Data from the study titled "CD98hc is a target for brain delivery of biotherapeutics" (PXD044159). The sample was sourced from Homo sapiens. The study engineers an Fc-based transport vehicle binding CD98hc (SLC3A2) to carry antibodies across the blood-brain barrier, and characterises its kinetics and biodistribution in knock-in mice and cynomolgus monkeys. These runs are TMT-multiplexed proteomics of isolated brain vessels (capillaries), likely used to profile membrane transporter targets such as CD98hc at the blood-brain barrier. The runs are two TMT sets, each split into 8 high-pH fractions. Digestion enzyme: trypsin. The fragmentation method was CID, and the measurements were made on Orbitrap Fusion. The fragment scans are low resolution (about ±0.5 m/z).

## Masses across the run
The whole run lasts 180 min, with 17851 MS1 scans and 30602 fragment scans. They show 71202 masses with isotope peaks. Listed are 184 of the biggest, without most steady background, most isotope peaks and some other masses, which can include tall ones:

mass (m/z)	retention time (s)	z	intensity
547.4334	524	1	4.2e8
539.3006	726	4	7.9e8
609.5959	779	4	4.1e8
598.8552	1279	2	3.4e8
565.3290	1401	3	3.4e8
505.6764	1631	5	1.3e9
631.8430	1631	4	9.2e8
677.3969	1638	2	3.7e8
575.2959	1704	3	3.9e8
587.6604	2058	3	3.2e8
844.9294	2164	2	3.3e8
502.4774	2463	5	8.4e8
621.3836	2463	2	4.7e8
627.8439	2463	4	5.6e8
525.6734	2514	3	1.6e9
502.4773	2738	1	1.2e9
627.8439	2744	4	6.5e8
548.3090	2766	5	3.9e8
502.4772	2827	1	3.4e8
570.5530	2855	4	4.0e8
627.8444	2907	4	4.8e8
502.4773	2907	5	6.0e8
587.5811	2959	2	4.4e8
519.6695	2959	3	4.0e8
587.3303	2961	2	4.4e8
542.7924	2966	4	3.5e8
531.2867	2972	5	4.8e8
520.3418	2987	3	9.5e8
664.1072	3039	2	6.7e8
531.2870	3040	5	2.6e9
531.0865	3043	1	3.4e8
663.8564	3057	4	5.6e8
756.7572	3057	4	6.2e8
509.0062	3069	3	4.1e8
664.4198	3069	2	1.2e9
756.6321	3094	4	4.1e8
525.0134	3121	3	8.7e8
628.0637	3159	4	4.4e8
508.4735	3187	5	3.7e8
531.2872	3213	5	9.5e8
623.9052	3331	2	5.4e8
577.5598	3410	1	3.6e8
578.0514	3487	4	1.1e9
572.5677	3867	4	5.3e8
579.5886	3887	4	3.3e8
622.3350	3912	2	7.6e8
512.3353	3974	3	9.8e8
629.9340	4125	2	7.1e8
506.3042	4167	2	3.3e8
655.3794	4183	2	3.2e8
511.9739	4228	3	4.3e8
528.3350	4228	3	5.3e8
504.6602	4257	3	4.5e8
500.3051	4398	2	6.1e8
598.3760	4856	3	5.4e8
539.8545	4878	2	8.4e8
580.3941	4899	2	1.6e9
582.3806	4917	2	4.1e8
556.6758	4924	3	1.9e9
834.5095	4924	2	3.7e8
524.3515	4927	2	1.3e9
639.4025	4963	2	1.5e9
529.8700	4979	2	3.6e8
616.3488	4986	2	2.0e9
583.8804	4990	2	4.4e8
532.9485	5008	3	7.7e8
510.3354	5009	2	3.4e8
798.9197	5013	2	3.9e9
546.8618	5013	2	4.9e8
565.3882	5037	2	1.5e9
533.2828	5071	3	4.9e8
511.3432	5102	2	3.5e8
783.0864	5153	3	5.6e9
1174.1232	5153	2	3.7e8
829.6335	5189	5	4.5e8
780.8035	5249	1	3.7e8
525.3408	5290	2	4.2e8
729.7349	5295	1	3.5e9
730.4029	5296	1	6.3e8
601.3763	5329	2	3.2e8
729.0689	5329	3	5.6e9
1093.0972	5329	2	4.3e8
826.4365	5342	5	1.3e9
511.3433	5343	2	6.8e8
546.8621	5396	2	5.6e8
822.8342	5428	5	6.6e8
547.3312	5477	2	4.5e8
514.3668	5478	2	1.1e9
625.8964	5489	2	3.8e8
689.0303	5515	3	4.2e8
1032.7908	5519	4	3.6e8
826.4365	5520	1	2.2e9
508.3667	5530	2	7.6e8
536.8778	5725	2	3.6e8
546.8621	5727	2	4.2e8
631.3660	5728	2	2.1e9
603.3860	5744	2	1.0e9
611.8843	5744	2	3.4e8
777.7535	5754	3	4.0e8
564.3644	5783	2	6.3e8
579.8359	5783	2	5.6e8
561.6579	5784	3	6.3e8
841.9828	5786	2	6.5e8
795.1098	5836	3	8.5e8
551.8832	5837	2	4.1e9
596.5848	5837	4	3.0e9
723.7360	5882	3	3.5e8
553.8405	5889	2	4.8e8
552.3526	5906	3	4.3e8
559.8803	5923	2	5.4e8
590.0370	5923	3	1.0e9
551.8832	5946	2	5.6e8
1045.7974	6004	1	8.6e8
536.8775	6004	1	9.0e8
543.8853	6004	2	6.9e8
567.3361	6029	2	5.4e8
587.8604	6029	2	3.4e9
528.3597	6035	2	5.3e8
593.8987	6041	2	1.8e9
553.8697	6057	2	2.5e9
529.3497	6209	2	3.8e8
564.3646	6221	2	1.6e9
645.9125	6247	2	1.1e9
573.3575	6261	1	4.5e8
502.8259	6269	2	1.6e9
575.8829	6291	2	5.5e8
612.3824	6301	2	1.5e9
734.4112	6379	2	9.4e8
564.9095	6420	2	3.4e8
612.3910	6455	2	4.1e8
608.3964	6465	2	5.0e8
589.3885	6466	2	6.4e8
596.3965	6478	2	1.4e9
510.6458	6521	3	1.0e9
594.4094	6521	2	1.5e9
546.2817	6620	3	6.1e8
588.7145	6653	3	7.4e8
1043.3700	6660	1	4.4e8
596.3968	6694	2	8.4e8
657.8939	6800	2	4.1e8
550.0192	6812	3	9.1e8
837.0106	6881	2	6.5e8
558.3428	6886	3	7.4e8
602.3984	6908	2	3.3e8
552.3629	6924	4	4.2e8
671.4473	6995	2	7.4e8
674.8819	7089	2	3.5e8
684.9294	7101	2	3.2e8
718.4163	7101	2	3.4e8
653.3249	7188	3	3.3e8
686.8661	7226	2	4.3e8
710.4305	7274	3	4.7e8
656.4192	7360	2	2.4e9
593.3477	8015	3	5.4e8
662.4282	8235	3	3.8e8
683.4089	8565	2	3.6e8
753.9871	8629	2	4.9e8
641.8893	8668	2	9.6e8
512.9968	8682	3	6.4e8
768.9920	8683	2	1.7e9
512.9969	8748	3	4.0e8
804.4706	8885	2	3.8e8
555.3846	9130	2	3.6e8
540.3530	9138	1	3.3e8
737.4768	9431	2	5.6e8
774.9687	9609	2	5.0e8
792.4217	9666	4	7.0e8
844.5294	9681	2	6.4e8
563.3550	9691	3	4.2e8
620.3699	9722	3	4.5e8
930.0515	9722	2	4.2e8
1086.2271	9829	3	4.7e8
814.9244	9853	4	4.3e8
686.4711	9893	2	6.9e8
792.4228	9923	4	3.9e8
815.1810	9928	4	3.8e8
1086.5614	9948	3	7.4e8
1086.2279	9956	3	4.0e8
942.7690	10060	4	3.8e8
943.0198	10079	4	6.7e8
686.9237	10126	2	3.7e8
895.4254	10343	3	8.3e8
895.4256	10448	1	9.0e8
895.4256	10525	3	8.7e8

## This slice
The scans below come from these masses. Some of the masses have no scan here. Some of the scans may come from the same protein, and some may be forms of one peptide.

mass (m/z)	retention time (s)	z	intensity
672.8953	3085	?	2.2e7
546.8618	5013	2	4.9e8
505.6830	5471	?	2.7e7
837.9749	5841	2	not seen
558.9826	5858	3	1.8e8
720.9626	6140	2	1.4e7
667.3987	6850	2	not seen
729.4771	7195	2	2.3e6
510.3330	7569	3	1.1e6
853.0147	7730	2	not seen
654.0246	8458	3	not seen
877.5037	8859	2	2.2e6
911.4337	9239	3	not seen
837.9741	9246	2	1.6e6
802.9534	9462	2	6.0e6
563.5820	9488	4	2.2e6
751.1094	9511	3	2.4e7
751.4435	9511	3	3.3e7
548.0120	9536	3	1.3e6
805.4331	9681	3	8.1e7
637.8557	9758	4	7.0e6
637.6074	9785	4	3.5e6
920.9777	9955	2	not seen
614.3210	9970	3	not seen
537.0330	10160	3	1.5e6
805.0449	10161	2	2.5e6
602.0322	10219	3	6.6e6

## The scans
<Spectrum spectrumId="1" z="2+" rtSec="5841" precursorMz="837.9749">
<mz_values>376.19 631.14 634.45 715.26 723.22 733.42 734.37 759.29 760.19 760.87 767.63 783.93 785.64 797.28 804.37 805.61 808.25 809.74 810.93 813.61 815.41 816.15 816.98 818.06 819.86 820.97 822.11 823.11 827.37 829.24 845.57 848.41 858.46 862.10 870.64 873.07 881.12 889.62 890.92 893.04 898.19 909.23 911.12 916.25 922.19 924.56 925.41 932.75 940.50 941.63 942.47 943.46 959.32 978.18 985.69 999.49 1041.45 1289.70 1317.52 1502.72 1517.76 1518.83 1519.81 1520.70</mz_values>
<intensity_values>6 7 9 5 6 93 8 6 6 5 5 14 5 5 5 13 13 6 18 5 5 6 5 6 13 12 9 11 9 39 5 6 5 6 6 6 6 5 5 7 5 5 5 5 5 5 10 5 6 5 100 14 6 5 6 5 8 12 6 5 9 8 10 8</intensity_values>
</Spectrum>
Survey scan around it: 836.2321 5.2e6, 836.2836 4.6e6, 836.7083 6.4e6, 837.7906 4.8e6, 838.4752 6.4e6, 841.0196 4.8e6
Best hit: [TMT6plex]-RFFFDVGSNK[TMT6plex] (95%)
Protein: Transcriptional activator protein Pur-alpha (PURA, Q00577)
Peak annotations: b5 = 942.47, y5 = 733.42, p-H2O 2+ = 829.24, b5 isotope = 943.46, y9 = 1289.70, b5-NH3 = 925.41, b4 = 827.37, y4 = 634.45, y5 isotope = 734.37, b6 = 1041.45, y6 = 848.41, y1 = 376.19, y5-H2O = 715.26, b5-H2O = 924.56

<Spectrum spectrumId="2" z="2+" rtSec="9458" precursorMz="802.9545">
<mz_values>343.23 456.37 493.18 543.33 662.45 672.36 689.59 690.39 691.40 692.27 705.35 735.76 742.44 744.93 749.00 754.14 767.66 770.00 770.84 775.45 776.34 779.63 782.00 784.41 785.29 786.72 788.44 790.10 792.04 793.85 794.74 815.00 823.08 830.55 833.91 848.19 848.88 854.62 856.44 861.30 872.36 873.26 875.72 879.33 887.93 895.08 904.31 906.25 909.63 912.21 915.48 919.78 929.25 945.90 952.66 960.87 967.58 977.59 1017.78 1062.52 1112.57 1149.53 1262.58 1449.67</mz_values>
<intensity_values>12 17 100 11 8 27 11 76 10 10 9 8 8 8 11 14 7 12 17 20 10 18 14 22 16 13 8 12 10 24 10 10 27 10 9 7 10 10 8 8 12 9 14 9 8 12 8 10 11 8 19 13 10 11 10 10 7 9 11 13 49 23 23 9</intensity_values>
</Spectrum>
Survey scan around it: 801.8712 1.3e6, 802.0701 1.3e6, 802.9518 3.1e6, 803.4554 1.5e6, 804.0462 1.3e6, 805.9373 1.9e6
Best hit: [TMT6plex]-ILSFIPPDGNFR (99%)
Protein: AP-3 complex subunit mu-2 (AP3M2, P53677)
Peak annotations: y4 = 493.18, b4 = 690.39, b8 = 1112.57, b4-H2O = 672.36, p-H2O 2+ = 793.85, y10 = 1149.53, y11 = 1262.58, a5 = 775.45, y8 = 915.48, b2 = 456.37, y9 = 1062.52, b1 = 343.23, b3 = 543.33, b4 isotope = 691.40, y6 = 705.35, a4 = 662.45

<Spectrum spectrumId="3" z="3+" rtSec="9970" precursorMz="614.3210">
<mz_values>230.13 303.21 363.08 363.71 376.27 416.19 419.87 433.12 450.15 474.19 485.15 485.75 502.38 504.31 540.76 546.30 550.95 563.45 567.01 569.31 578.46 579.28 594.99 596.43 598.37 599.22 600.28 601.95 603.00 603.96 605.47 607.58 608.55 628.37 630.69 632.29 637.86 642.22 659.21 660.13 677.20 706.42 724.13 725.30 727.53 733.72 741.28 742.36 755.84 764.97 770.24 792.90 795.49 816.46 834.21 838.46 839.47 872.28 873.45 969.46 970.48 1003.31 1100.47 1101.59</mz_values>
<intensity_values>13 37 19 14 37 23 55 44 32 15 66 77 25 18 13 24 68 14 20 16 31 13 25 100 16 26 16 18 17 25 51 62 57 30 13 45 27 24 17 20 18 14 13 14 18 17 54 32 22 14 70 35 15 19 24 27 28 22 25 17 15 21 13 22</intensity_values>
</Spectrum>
Best hit: [TMT6plex]-MLPGPLMMYQFQR (99%)
Protein: Rho GTPase-activating protein 26 (ARHGAP26, Q9UNA1)
Peak annotations: b7 2+ = 485.75, b11 2+ = 770.24, b8 2+ = 550.95, y9 2+ = 607.58, b6 2+ = 419.87, y5 = 741.28, b9 2+ = 632.29, y2 = 303.21, y5 isotope = 742.36, y3 = 450.15, y4 = 578.46, b4 = 628.37, b6 = 838.46, y7 2+ = 502.38, b12 2+ = 834.21, y6 = 872.28, y7 = 1003.31, b7 = 969.46, b2 = 474.19, b5 = 725.30, y4 isotope = 579.28, b8 = 1100.47

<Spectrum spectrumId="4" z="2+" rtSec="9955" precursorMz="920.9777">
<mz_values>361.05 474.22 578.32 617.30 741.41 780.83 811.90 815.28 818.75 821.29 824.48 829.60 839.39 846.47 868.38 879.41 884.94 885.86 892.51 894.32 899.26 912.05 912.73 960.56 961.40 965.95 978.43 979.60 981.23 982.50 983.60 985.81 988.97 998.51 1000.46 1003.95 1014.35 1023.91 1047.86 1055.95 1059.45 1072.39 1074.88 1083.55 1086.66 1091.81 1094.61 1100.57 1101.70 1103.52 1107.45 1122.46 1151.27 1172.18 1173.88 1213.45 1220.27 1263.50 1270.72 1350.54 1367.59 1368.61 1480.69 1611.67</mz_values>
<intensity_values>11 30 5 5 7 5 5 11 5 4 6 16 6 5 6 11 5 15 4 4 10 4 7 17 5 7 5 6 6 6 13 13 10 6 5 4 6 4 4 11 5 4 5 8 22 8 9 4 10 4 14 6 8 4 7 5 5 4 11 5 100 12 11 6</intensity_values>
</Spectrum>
Same neutral mass as scan 3, at another charge and at about the same time. Shared peaks include scan 3's b2, b8 and y4.
Best hit: [TMT6plex]-MLPGPLMMYQFQR (99%)
Protein: Rho GTPase-activating protein 26 (ARHGAP26, Q9UNA1)
Peak annotations: y11 = 1367.59, b2 = 474.22, y11 isotope = 1368.61, y10 = 1270.72, b1 = 361.05, y12 = 1480.69, b8-NH3 = 1083.55, y9 = 1213.45, y11-NH3 = 1350.54, y4 = 578.32, b9 = 1263.50, b8 = 1100.57, p-H2O 2+ = 912.05

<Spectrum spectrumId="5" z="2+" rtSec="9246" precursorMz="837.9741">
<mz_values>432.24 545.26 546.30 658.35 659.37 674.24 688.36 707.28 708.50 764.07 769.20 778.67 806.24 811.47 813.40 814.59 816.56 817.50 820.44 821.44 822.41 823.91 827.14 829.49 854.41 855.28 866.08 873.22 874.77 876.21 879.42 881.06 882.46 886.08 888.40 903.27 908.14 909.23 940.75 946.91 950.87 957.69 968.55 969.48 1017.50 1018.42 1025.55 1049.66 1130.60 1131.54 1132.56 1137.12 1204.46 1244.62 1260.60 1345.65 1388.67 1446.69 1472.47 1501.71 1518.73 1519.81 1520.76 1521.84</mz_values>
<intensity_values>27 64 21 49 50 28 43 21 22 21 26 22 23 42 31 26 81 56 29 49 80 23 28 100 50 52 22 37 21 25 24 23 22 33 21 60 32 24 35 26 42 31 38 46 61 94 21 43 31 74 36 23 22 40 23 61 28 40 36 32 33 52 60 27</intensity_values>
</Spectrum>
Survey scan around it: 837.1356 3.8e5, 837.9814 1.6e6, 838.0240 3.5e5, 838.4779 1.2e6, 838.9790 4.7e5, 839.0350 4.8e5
Best hit: [TMT6plex]-TTLLYFYQQLR (99%)
Protein: Protein-tyrosine kinase 2-beta (PTK2B, Q14289)
Peak annotations: b7 = 1131.54, b3 = 545.26, y7 = 1017.50, y6 = 854.41, b5 = 821.44, b4 = 658.35, b6 = 968.55, b7 isotope = 1132.56, y8 = 1130.60, b2 = 432.24, y5 = 707.28, b3 isotope = 546.30

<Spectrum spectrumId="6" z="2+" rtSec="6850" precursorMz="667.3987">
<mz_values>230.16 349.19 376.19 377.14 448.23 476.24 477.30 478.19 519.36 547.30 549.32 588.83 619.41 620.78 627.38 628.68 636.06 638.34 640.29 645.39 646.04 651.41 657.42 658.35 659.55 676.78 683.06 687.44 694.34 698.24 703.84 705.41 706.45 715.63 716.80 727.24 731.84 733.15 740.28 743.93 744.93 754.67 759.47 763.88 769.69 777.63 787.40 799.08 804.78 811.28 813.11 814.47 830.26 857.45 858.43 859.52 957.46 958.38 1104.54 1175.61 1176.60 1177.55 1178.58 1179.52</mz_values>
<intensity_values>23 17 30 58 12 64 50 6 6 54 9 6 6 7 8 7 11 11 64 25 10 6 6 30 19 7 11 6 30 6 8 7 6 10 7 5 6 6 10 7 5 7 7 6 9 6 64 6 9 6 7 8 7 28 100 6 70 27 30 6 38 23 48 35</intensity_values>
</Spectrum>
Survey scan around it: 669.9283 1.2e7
Best hit: [TMT6plex]-FVAFYTK[TMT6plex] (99%)
Protein: Apoptosis-inducing factor 3 (AIFM3, Q96NN9)
Peak annotations: y5 = 858.43, y6 = 957.46, b2 = 476.24, y4 = 787.40, y3 = 640.29, b1 = 377.14, b3 = 547.30, y2 = 477.30, p-H2O 2+ = 658.35, y1 = 376.19, b4 = 694.34, b5 = 857.45, a1 = 349.19, a2 = 448.23, y5 isotope = 859.52, a3 = 519.36, y2 isotope = 478.19

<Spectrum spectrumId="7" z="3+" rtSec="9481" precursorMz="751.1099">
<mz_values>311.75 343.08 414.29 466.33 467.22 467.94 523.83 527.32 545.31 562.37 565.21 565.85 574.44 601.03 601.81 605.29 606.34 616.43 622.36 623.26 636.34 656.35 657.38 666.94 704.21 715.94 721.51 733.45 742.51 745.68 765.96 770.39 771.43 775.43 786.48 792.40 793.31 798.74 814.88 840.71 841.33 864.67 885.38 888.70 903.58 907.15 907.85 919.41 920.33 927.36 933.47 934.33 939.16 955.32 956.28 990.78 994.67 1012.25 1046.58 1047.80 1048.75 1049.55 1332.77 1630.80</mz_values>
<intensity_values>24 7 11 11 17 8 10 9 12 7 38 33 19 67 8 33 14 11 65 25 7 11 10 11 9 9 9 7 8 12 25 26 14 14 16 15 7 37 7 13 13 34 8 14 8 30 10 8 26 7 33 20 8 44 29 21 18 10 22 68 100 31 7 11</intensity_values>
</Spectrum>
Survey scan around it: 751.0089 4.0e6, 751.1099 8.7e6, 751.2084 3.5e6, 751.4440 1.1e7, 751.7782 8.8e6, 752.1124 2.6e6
Best hit: [TMT6plex]-LALENYITALQAVPPRPR (99%)
Protein: Amyloid-beta precursor protein (APP, P05067)
Peak annotations: b9-H2O 2+ = 601.03, y5 = 622.36, y17 2+ = 955.32, y14 2+ = 798.74, y5-NH3 = 605.29, b6 = 933.47, b5 = 770.39, y5 isotope = 623.26, b12 2+ = 765.96, y5 2+ = 311.75, b7 = 1046.58, b16 2+ = 990.78, b6 isotope = 934.33, b8 2+ = 574.44, b6 2+ = 467.22, y7 = 792.40, y5-NH3 isotope = 606.34, y7-NH3 = 775.43, b5 isotope = 771.43, b2 = 414.29, b4 = 656.35, b7 2+ = 523.83, y6 or b11-H2O 2+ = 721.51, b3 = 527.32, y16 2+ = 919.41, y7 isotope = 793.31, b1 = 343.08

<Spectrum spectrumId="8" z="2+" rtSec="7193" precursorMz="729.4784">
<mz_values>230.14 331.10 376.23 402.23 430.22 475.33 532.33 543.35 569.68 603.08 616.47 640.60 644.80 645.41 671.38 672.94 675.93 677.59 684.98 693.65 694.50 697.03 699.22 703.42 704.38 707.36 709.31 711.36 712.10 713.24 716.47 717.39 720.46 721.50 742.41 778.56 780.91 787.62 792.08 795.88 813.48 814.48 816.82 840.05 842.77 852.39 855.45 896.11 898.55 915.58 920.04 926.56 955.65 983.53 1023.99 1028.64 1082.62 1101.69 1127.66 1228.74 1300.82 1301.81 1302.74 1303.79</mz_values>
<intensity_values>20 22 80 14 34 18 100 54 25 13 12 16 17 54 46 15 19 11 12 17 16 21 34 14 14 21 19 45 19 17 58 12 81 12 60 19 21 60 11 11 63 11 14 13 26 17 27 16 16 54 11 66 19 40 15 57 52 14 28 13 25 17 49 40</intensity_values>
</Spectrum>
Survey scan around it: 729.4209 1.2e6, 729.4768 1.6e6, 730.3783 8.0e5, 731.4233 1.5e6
Best hit: [TMT6plex]-TVLQAALGVK[TMT6plex] (99%)
Protein: Alsin (ALS2, Q96Q42)
Peak annotations: y3 = 532.33, p-H2O 2+ = 720.46, y1 = 376.23, b7 = 926.56, b6 = 813.48, b5 = 742.41, y6 = 787.62, y5 = 716.47, y8 = 1028.64, y7 = 915.58, y4 = 645.41, b3 = 543.35, b9 = 1082.62, b4 = 671.38, b8 = 983.53, b2 = 430.22, y9 = 1127.66, b1 = 331.10, y2 = 475.33, y7-NH3 or a7 = 898.55, a2 = 402.23, y5 isotope = 717.39, b6 isotope = 814.48

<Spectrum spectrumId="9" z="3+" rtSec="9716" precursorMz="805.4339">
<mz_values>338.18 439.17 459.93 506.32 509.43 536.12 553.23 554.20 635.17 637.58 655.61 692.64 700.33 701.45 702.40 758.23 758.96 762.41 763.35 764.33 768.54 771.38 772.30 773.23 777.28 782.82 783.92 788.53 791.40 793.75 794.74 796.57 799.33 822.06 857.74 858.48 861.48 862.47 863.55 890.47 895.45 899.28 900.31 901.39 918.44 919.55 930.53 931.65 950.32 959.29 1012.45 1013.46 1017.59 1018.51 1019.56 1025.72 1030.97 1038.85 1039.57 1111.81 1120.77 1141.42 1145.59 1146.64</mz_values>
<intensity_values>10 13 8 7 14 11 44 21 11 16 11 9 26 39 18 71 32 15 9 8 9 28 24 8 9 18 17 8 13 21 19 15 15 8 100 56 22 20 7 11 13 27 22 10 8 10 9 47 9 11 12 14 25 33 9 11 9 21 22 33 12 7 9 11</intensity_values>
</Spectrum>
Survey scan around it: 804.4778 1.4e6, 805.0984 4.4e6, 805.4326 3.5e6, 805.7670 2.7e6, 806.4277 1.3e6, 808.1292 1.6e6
Best hit: [TMT6plex]-FANSLVGVQQQLQAFNTYR isolated at M+1 (50%) or [TMT6plex]-FANSLVGVQQQLQ[Deamidated]AFNTYR (25%) or [TMT6plex]-FANSLVGVQQQ[Deamidated]LQAFNTYR (5%) or anything else (20%)
Protein: Spectrin beta chain, non-erythrocytic 1 (SPTBN1, Q01082)
Peak annotations, assuming the first: b14 2+ = 857.74, b12 2+ = 758.23, y4 = 553.23, b11 2+ = 701.45, y6 = 771.38, y7 = 899.28, y5 = 700.33, b8 = 1017.59, b6 = 861.48, y4 isotope = 554.20, b17 2+ = 1038.85, b10 2+ = 637.58, b5 = 762.41, p-H2O 3+ = 799.33, y3 = 439.17, y8 = 1012.45, a7 = 890.47, y2 = 338.18, b5 isotope = 763.35, b9 = 1145.59, b13 2+ = 822.06, b7 = 918.44, b7 2+ = 459.93

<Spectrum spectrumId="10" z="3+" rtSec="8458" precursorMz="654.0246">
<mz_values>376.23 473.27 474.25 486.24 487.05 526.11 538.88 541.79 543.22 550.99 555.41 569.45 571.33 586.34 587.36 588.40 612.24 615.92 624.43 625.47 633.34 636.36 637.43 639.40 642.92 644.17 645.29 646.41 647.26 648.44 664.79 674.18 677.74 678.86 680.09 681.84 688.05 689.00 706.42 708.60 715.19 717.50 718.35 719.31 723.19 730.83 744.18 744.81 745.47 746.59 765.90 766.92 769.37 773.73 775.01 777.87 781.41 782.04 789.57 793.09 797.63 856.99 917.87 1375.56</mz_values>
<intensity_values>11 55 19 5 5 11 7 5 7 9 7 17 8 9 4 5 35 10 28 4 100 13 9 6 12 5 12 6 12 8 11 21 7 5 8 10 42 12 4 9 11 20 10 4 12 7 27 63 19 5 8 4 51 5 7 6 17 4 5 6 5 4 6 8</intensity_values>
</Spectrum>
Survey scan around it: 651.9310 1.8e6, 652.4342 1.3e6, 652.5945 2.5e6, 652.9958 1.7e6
Best hit: [TMT6plex]-ELN[Deamidated]AEPSQM[Oxidation]QIPK[TMT6plex] (30%) or [TMT6plex]-ELNAEPSQM[Oxidation]QIPK[TMT6plex] isolated at M+1 (15%) or anything else (55%)
Protein: Partitioning defective 3 homolog (PARD3, Q8TEW0), if the peptide is right
Peak annotations, assuming the first: y11 2+ or b11 2+ = 744.81, y2 = 473.27, b5-H2O = 769.37, b10 2+ = 688.05, y2 isotope = 474.25, y3-NH3 or b3-H2O = 569.45, y9-H2O 2+ = 642.92, y1 = 376.23, y3 = 586.34, y7 2+ = 538.88

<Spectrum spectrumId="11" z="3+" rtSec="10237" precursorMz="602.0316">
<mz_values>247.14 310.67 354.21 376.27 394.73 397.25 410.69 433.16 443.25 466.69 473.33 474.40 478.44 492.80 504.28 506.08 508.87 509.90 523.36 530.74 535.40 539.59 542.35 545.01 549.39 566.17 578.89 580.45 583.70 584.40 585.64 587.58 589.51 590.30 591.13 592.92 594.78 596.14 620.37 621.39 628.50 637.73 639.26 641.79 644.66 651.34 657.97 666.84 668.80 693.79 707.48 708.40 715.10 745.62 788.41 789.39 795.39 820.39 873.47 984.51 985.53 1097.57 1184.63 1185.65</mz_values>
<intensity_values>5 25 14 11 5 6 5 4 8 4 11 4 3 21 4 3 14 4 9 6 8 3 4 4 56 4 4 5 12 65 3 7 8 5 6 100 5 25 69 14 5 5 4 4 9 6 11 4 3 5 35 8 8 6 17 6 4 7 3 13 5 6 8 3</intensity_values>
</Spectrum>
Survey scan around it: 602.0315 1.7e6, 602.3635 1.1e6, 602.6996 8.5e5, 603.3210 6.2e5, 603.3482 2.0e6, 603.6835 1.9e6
Best hit: [TMT6plex]-TMVNLPVISPFK[TMT6plex] (99%)
Protein: Inositol-trisphosphate 3-kinase A (ITPKA, P23677)
Peak annotations: b9 2+ = 592.92, y3 = 620.37, b8 2+ = 549.39, y4 = 707.48, y3 2+ = 310.67, p-H2O 3+ = 596.14, b7 2+ = 492.80, b5 = 788.41, y3 isotope = 621.39, y4 2+ = 354.21, y7 2+ = 508.87, b7 = 984.51, b9-H2O 2+ = 583.70, y1 = 376.27, y2 = 523.36, b6 2+ = 443.25, b11 2+ = 715.10, b9 = 1184.63, y4 isotope = 708.40, y5 = 820.39, b8 = 1097.57, b5 isotope = 789.39, y5 2+ = 410.69, b7 isotope = 985.53, b9 isotope = 1185.65

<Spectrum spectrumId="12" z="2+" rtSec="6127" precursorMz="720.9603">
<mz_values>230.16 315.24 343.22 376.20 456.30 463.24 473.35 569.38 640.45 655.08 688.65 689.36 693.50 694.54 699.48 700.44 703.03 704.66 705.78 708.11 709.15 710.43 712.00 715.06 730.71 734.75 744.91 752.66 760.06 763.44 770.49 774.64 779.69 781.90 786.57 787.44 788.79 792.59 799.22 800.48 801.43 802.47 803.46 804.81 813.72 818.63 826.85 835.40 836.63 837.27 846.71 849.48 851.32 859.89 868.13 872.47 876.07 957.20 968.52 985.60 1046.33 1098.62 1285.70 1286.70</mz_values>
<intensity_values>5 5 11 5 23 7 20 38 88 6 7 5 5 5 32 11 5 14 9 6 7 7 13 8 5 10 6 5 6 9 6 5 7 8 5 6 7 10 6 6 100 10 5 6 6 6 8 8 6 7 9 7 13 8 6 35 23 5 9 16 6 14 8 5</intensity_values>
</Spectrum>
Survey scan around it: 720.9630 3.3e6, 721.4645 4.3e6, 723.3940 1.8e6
Best hit: [TMT6plex]-LLLAPGSSPK[TMT6plex] (99%)
Protein: Apoptosis-inducing factor 3 (AIFM3, Q96NN9)
Peak annotations: y6 = 801.43, b4 = 640.45, b3 = 569.38, y7 = 872.47, b2 = 456.30, y2 = 473.35, y8 = 985.60, y9 = 1098.62, p-H2O 2+ = 712.00, b1 = 343.22, y6 isotope = 802.47, b8 = 968.52, y1 = 376.20, a1 = 315.24

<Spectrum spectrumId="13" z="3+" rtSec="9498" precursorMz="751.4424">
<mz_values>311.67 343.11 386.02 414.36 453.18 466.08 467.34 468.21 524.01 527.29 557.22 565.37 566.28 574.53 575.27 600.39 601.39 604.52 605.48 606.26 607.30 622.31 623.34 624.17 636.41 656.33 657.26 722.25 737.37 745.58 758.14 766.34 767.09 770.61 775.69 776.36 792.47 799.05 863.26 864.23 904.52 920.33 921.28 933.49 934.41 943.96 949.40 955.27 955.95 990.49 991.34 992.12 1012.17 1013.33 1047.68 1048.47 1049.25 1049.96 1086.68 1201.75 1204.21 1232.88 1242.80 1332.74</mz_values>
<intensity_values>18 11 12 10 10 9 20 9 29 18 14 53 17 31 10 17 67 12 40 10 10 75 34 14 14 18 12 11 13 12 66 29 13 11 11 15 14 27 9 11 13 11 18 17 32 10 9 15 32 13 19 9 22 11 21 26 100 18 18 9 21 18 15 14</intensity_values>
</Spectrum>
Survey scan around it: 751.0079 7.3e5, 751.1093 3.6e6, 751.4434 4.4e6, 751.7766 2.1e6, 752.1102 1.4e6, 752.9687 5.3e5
Best hit: [TMT6plex]-LALENYITALQAVPPRPR isolated at M+1 (45%) or [TMT6plex]-LALENYITALQ[Deamidated]AVPPRPR (30%) or [TMT6plex]-LALEN[Deamidated]YITALQAVPPRPR (5%) or anything else (20%)
Protein: Amyloid-beta precursor protein (APP, P05067), if the peptide is right
Peak annotations, assuming the first: y5 = 622.31, y5 isotope = 623.34, b8 2+ = 574.53, b12 2+ = 766.34, b4 = 656.33, y5 2+ = 311.67, b3 = 527.29, b6 = 933.49, y17 2+ = 955.27, y7 = 792.47, b16 2+ = 990.49, y8 = 920.33, b14 2+ = 864.23, b1 = 343.11, b2 = 414.36, y15 2+ = 863.26

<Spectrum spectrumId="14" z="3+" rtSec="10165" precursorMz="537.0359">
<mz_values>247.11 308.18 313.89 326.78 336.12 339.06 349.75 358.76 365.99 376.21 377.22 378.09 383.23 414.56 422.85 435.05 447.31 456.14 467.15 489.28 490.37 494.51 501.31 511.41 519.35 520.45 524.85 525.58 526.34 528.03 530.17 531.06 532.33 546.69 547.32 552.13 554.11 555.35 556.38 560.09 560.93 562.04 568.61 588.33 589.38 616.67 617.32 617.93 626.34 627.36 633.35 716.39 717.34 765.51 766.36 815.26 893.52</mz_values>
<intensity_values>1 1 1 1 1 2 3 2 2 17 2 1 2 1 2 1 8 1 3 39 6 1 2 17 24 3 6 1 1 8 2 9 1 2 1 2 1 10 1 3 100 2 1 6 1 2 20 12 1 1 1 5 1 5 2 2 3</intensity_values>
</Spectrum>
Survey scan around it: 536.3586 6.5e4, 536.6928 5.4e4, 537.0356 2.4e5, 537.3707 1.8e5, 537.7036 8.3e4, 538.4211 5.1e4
Best hit: [TMT6plex]-ILVPIQQVLK[TMT6plex] (90%)
Protein: Heat shock 70 kDa protein 13 (HSPA13, P48723)
Peak annotations: b8 2+ = 560.93, y2 = 489.28, b9 2+ = 617.32, y1 = 376.21, b7 2+ = 511.41, b3 = 555.35, p-H2O 3+ = 531.06, y7 2+ = 528.03, b6 2+ = 447.31, y2 isotope = 490.37, y3 = 588.33, b5 = 765.51, y4 = 716.39, b6 = 893.52, y4 2+ = 358.76, y1 isotope = 377.22, y5 2+ = 422.85, b5 isotope = 766.36, y3 isotope = 589.38, b3 isotope = 556.38, y4 isotope = 717.34

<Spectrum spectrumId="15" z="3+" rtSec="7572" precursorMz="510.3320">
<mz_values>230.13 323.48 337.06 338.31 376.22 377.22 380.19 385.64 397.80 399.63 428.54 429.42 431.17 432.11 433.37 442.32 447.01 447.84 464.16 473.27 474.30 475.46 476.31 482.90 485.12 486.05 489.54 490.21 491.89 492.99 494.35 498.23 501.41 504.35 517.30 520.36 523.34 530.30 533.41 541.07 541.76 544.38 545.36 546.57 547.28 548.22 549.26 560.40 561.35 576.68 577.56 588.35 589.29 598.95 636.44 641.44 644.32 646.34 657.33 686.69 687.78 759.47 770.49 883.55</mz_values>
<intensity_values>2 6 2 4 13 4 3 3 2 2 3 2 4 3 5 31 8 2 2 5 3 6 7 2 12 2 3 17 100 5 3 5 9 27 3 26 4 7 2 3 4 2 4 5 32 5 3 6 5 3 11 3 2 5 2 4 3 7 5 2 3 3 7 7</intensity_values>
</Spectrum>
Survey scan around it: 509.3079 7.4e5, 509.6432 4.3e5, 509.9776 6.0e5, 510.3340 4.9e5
Best hit: [TMT6plex]-NVTLILVGNK[TMT6plex] (99%)
Protein: Ras-related and estrogen-regulated growth inhibitor (RERG, Q96A58)
Peak annotations: b7 2+ = 491.89, y3 = 547.28, b6 2+ = 442.32, p-H2O 3+ = 504.35, b8 2+ = 520.36, y2 = 490.21, y1 = 376.22, b9 2+ = 577.56, b6 = 883.55, b5 = 770.49, y4 = 646.34, y3-NH3 = 530.30, b4 = 657.33, y3 isotope = 548.22, y2-NH3 = 473.27, y1 isotope = 377.22, y5 2+ = 380.19, y5 = 759.47

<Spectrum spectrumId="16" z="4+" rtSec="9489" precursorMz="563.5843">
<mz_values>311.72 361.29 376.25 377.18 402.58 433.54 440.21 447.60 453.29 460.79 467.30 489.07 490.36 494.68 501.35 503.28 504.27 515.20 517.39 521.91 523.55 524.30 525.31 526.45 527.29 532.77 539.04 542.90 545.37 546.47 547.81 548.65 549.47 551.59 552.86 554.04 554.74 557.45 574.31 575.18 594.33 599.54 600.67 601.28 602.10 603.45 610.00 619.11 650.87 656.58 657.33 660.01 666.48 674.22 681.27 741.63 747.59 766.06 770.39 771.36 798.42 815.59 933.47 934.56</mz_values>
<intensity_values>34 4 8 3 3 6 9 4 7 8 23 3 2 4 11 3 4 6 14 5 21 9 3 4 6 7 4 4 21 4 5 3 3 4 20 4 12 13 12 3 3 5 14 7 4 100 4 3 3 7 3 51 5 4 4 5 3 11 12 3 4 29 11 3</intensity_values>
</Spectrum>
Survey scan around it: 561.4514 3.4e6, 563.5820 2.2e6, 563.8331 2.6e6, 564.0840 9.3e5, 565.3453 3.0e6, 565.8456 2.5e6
The same neutral mass as scan 7, in a different charge state and at about the same time. Shared peaks include scan 7's b3, b5, b6, b6 2+, b8 2+, b12 2+, y5 2+ and y14 2+.
Best hit: [TMT6plex]-LALENYITALQAVPPRPR (99%)
Protein: Amyloid-beta precursor protein (APP, P05067)
Peak annotations: y11 2+ = 603.45, y12 2+ = 660.01, y5 2+ = 311.72, b13 2+ = 815.59, b6 2+ = 467.30, y10 2+ = 552.86, y9 2+ = 517.39, b5 = 770.39, b8 2+ = 574.31, b12 2+ = 766.06, b6 = 933.47, y8 2+ = 460.79, b3 = 527.29, y14 2+ = 798.42, b6 isotope = 934.56, b5 isotope = 771.36

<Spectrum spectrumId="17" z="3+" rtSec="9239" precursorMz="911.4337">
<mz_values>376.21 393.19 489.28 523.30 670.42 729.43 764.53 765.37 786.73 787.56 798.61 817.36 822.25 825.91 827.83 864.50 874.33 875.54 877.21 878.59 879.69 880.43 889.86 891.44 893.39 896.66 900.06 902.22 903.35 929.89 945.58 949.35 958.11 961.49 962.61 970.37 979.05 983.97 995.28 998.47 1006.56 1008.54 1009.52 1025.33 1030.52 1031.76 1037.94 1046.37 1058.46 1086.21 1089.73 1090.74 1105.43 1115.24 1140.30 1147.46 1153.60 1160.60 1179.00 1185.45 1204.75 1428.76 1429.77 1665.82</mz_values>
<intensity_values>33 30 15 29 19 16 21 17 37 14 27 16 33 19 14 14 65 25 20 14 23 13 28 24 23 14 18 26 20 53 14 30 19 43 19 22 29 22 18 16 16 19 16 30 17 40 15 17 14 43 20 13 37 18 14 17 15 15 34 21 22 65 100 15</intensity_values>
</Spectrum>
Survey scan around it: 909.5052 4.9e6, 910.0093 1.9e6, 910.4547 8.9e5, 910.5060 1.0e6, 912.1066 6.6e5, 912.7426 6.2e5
Best hit: [TMT6plex]-C[Carbamidomethyl]FTC[Carbamidomethyl]QVC[Carbamidomethyl]GC[Carbamidomethyl]GLAQSGFFFK[TMT6plex] (99%)
Protein: Actin-binding LIM protein 3 (ABLIM3, O94929)
Peak annotations: y5 = 874.33, b14 2+ = 929.89, y6 = 961.49, b16 2+ = 1031.76, b11 2+ = 786.73, b17 2+ = 1105.43, b18 2+ = 1179.00, b12 2+ = 822.25, y1 = 376.21, b6 = 1025.33, b15-H2O 2+ = 949.35, y2 = 523.30, b7 = 1185.45, y7 or y17-H2O 2+ = 1089.73, y3 = 670.42, y6 isotope = 962.61, y4 = 817.36, y8 = 1160.60

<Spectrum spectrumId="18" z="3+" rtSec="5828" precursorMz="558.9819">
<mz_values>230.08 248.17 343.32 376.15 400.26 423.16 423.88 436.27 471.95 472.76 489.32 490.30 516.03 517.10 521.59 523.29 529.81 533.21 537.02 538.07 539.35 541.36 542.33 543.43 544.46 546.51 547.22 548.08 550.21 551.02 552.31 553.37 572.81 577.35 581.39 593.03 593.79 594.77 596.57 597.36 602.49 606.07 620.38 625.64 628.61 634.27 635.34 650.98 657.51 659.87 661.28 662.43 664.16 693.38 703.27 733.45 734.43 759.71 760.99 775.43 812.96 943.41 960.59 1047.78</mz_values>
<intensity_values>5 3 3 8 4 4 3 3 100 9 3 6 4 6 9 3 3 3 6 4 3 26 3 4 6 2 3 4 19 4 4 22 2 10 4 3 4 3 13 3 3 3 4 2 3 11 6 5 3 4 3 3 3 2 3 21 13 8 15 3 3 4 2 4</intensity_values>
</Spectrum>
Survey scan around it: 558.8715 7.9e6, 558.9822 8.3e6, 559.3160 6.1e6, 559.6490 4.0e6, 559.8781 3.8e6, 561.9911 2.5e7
Same neutral mass as scan 1, in a different charge state and at about the same time. Shared peaks include that scan's y1, y4 and y5.
Best hit: [TMT6plex]-RFFFDVGSNK[TMT6plex] (95%)
Protein: Transcriptional activator protein Pur-alpha (PURA, Q00577)
Peak annotations: b5 2+ = 471.95, p-H2O 3+ = 553.37, y5 = 733.45, b7 2+ = 550.21, y4 = 634.27, y3 = 577.35, b6 2+ = 521.59, y1 = 376.15, y2 = 490.30

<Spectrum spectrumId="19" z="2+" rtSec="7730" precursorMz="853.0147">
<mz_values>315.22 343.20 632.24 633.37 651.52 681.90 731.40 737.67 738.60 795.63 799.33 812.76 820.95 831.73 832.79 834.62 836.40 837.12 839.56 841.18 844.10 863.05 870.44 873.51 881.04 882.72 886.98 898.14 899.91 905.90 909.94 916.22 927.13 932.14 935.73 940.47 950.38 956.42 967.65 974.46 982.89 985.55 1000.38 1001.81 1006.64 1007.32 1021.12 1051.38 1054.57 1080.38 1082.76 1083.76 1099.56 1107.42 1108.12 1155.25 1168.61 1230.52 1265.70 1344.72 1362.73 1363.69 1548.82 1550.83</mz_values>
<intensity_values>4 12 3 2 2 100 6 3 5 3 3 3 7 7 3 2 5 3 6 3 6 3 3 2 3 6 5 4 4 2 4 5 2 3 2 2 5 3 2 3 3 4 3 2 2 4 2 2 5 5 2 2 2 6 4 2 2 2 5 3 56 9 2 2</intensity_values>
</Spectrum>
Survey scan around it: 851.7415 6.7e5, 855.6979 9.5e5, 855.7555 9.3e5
Best hit: [TMT6plex]-LPPGGPLLPSASLTR (90%)
Protein: CREB-regulated transcription coactivator 1 (CRTC1, Q6UUV9)
Peak annotations: y14 2+ = 681.90, y14 = 1362.73, b1 = 343.20, y14 isotope = 1363.69, y7 = 731.40, p-H2O 2+ = 844.10, y10 = 1054.57, y13 = 1265.70, a1 = 315.22, y14-H2O = 1344.72, y9-NH3 = 940.47, y12 = 1168.61

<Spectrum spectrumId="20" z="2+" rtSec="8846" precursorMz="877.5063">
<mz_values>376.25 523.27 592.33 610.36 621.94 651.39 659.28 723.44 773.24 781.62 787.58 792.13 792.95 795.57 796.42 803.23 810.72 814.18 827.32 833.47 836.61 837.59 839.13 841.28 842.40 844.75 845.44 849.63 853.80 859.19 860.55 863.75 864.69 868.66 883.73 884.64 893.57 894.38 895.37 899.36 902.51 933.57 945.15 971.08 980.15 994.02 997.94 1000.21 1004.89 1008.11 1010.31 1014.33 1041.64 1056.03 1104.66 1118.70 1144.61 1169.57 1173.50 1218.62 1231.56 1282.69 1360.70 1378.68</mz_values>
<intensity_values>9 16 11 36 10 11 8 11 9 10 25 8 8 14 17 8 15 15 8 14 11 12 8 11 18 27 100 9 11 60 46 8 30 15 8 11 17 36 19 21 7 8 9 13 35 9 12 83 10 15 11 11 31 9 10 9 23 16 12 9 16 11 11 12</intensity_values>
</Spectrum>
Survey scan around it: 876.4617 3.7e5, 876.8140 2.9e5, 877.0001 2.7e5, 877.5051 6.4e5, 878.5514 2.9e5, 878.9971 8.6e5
Best hit: VVSSVLQFGNISFK[TMT6plex] (99%)
Protein: Myosin-10 (MYH10, P35580)
Peak annotations: b8 = 860.55, y3 = 610.36, y6 = 894.38, y7 = 1041.64, b11 = 1144.61, b9-H2O = 899.36, y6 isotope = 895.37, b8-H2O = 842.40, y8 = 1169.57, y2 = 523.27, b12 = 1231.56, p-H2O 2+ = 868.66, b13 = 1378.68, y5 = 837.59, b13-H2O = 1360.70, y4 = 723.44, y3-H2O = 592.33, y9 = 1282.69, y1 = 376.25

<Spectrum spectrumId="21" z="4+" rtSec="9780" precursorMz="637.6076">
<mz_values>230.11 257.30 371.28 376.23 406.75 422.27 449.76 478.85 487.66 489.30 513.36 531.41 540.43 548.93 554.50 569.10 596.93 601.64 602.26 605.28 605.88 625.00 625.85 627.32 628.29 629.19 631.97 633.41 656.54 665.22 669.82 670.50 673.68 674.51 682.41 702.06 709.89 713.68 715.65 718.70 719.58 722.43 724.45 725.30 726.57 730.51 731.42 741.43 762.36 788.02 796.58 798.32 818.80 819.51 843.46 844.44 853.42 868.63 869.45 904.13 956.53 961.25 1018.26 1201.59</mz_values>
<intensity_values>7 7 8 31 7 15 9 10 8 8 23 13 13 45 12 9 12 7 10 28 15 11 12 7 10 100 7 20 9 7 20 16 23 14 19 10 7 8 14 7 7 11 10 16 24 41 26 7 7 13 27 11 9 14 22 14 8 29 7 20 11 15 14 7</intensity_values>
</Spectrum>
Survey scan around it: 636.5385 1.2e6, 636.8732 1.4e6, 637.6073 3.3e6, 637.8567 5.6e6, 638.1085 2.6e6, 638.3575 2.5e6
Best hit: [TMT6plex]-QMLQLLMNHLANVANNHK[TMT6plex] (99%)
Protein: Rho GTPase-activating protein 26 (ARHGAP26, Q9UNA1)
Peak annotations: y8 2+ = 548.93, b4 = 730.51, y1 = 376.23, b13 2+ = 868.63, y9 2+ = 605.28, y12 2+ = 796.58, b10 2+ = 726.57, y2 = 513.36, b5 = 843.46, b9 2+ = 669.82, p-H2O 4+ = 633.41, b14 2+ = 904.13, b15 2+ = 961.25, b5 isotope = 844.44, b16 2+ = 1018.26, y12 3+ = 531.41, b6 = 956.53, b3 = 602.26, y4-NH3 = 724.45, b12 2+ = 818.80, y10 3+ = 449.76, y13 3+ = 569.10, y13 2+ = 853.42, y4 2+ = 371.28, b2 = 489.30, y2 2+ = 257.30, y5 2+ = 406.75, b8 = 1201.59, b11 2+ = 762.36, y4 = 741.43, y3 = 627.32

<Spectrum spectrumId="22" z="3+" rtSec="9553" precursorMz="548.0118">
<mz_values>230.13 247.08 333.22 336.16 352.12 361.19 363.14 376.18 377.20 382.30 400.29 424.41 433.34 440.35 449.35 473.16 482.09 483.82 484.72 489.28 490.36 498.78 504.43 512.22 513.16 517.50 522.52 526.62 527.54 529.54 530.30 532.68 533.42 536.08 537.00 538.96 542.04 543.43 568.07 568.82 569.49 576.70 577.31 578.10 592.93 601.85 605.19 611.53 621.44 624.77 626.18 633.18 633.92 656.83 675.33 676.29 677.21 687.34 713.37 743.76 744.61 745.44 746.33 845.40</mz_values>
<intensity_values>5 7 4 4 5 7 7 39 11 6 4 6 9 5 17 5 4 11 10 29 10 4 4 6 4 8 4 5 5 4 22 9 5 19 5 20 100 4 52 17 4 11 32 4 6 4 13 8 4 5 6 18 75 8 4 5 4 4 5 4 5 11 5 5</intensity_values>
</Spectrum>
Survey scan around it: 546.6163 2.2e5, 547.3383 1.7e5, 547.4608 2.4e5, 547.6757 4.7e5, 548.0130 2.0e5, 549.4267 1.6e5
Best hit: [TMT6plex]-GIPAPSLTWLK[TMT6plex] isolated at M+1 (98%)
Protein: Hemicentin-1 (HMCN1, Q96RW7)
Peak annotations: p-H2O 3+ = 542.04, b9-H2O 2+ or b4 = 568.07, y1 = 376.18, b9 2+ = 577.31, y2 = 489.28, b10 2+ = 633.18, b8 2+ = 483.82, y1 isotope = 377.20, y2 isotope = 490.36, b7 2+ = 433.34, y3 = 675.33, y9 2+ = 621.44, b2 = 400.29

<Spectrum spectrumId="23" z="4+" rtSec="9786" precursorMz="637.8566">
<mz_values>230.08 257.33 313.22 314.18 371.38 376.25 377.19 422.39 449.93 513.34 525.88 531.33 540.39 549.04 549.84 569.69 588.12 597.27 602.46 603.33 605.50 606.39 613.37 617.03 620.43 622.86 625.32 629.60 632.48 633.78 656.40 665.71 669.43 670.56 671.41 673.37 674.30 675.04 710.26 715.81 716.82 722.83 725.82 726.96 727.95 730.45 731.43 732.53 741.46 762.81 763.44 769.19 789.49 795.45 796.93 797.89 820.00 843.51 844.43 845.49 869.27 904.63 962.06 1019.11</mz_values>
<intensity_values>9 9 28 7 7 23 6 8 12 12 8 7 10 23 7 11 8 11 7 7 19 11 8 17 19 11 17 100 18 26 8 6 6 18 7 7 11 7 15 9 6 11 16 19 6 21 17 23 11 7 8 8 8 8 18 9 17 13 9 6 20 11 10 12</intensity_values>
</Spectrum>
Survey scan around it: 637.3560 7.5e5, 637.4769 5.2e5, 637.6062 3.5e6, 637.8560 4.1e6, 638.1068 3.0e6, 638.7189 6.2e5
Against scan 21, the neutral mass is about 1.00 Da heavier. The peaks in common include that scan's y2, y2 2+, y4, y4 2+, y8 2+, y9 2+, y10 3+ and y12 2+.
Best hit: [TMT6plex]-QMLQLLMN[Deamidated]HLANVANNHK[TMT6plex] (85%) or anything else (15%)
Protein: Rho GTPase-activating protein 26 (ARHGAP26, Q9UNA1)
Peak annotations: y1 = 376.25, y8 2+ = 549.04, b4 = 730.45, b13 2+ = 869.27, y9 2+ = 605.50, b10 2+ = 726.96, y12 2+ = 796.93, b9 2+ = 670.56, b5 = 843.51, y10 3+ = 449.93, y2 = 513.34, y4 = 741.46, b14 2+ = 904.63, y2 2+ = 257.33, b5 isotope = 844.43, y5-NH3 = 795.45, y4 2+ = 371.38, b3 = 602.46, y1 isotope = 377.19

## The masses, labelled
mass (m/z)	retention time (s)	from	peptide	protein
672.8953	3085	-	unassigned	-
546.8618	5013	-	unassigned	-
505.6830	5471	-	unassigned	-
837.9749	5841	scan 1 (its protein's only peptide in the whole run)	[TMT6plex]-RFFFDVGSNK[TMT6plex]	PURA (rests on one peptide)
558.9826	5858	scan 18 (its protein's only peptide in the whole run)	[TMT6plex]-RFFFDVGSNK[TMT6plex]	PURA (rests on one peptide)
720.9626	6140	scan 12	[TMT6plex]-LLLAPGSSPK[TMT6plex]	AIFM3
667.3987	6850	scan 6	[TMT6plex]-FVAFYTK[TMT6plex]	AIFM3
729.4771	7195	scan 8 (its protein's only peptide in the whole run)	[TMT6plex]-TVLQAALGVK[TMT6plex]	ALS2 (rests on one peptide)
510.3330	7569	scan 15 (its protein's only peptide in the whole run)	[TMT6plex]-NVTLILVGNK[TMT6plex]	RERG (rests on one peptide)
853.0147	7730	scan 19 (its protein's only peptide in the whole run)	[TMT6plex]-LPPGGPLLPSASLTR	CRTC1 (rests on one peptide)
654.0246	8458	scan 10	[TMT6plex]-ELN[Deamidated]AEPSQM[Oxidation]QIPK[TMT6plex] (only a guess)	PARD3, if the peptide is right
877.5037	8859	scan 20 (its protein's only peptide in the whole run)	VVSSVLQFGNISFK[TMT6plex]	MYH10 (rests on one peptide)
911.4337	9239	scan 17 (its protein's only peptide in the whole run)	[TMT6plex]-C[Carbamidomethyl]FTC[Carbamidomethyl]QVC[Carbamidomethyl]GC[Carbamidomethyl]GLAQSGFFFK[TMT6plex]	ABLIM3 (rests on one peptide)
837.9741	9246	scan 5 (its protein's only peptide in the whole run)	[TMT6plex]-TTLLYFYQQLR	PTK2B (rests on one peptide)
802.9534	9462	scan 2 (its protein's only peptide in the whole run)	[TMT6plex]-ILSFIPPDGNFR	AP3M2 (rests on one peptide)
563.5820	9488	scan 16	[TMT6plex]-LALENYITALQAVPPRPR	APP
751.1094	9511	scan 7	[TMT6plex]-LALENYITALQAVPPRPR	APP
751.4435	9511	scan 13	[TMT6plex]-LALENYITALQAVPPRPR isolated at M+1 (only a guess)	APP, if the peptide is right
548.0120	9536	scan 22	[TMT6plex]-GIPAPSLTWLK[TMT6plex] isolated at M+1	HMCN1
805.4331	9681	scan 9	[TMT6plex]-FANSLVGVQQQLQAFNTYR isolated at M+1 (modification uncertain)	SPTBN1
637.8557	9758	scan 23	[TMT6plex]-QMLQLLMN[Deamidated]HLANVANNHK[TMT6plex]	ARHGAP26
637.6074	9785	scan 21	[TMT6plex]-QMLQLLMNHLANVANNHK[TMT6plex]	ARHGAP26
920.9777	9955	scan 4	[TMT6plex]-MLPGPLMMYQFQR	ARHGAP26
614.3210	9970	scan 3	[TMT6plex]-MLPGPLMMYQFQR	ARHGAP26
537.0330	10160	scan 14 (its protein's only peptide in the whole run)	[TMT6plex]-ILVPIQQVLK[TMT6plex]	HSPA13 (rests on one peptide)
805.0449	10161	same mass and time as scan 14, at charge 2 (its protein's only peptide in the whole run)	[TMT6plex]-ILVPIQQVLK[TMT6plex]	HSPA13 (rests on one peptide)
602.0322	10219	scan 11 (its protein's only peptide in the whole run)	[TMT6plex]-TMVNLPVISPFK[TMT6plex]	ITPKA (rests on one peptide)

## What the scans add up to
- Scans 3, 4, 21 and 23: 2 peptides of Rho GTPase-activating protein 26 (ARHGAP26, Q9UNA1). These scans cover residues 459-471 and 502-519 of its 814 residues.
- Scans 6 and 12: 2 peptides of Apoptosis-inducing factor 3 (AIFM3, Q96NN9). These scans cover residues 293-302 and 545-551 of its 605 residues.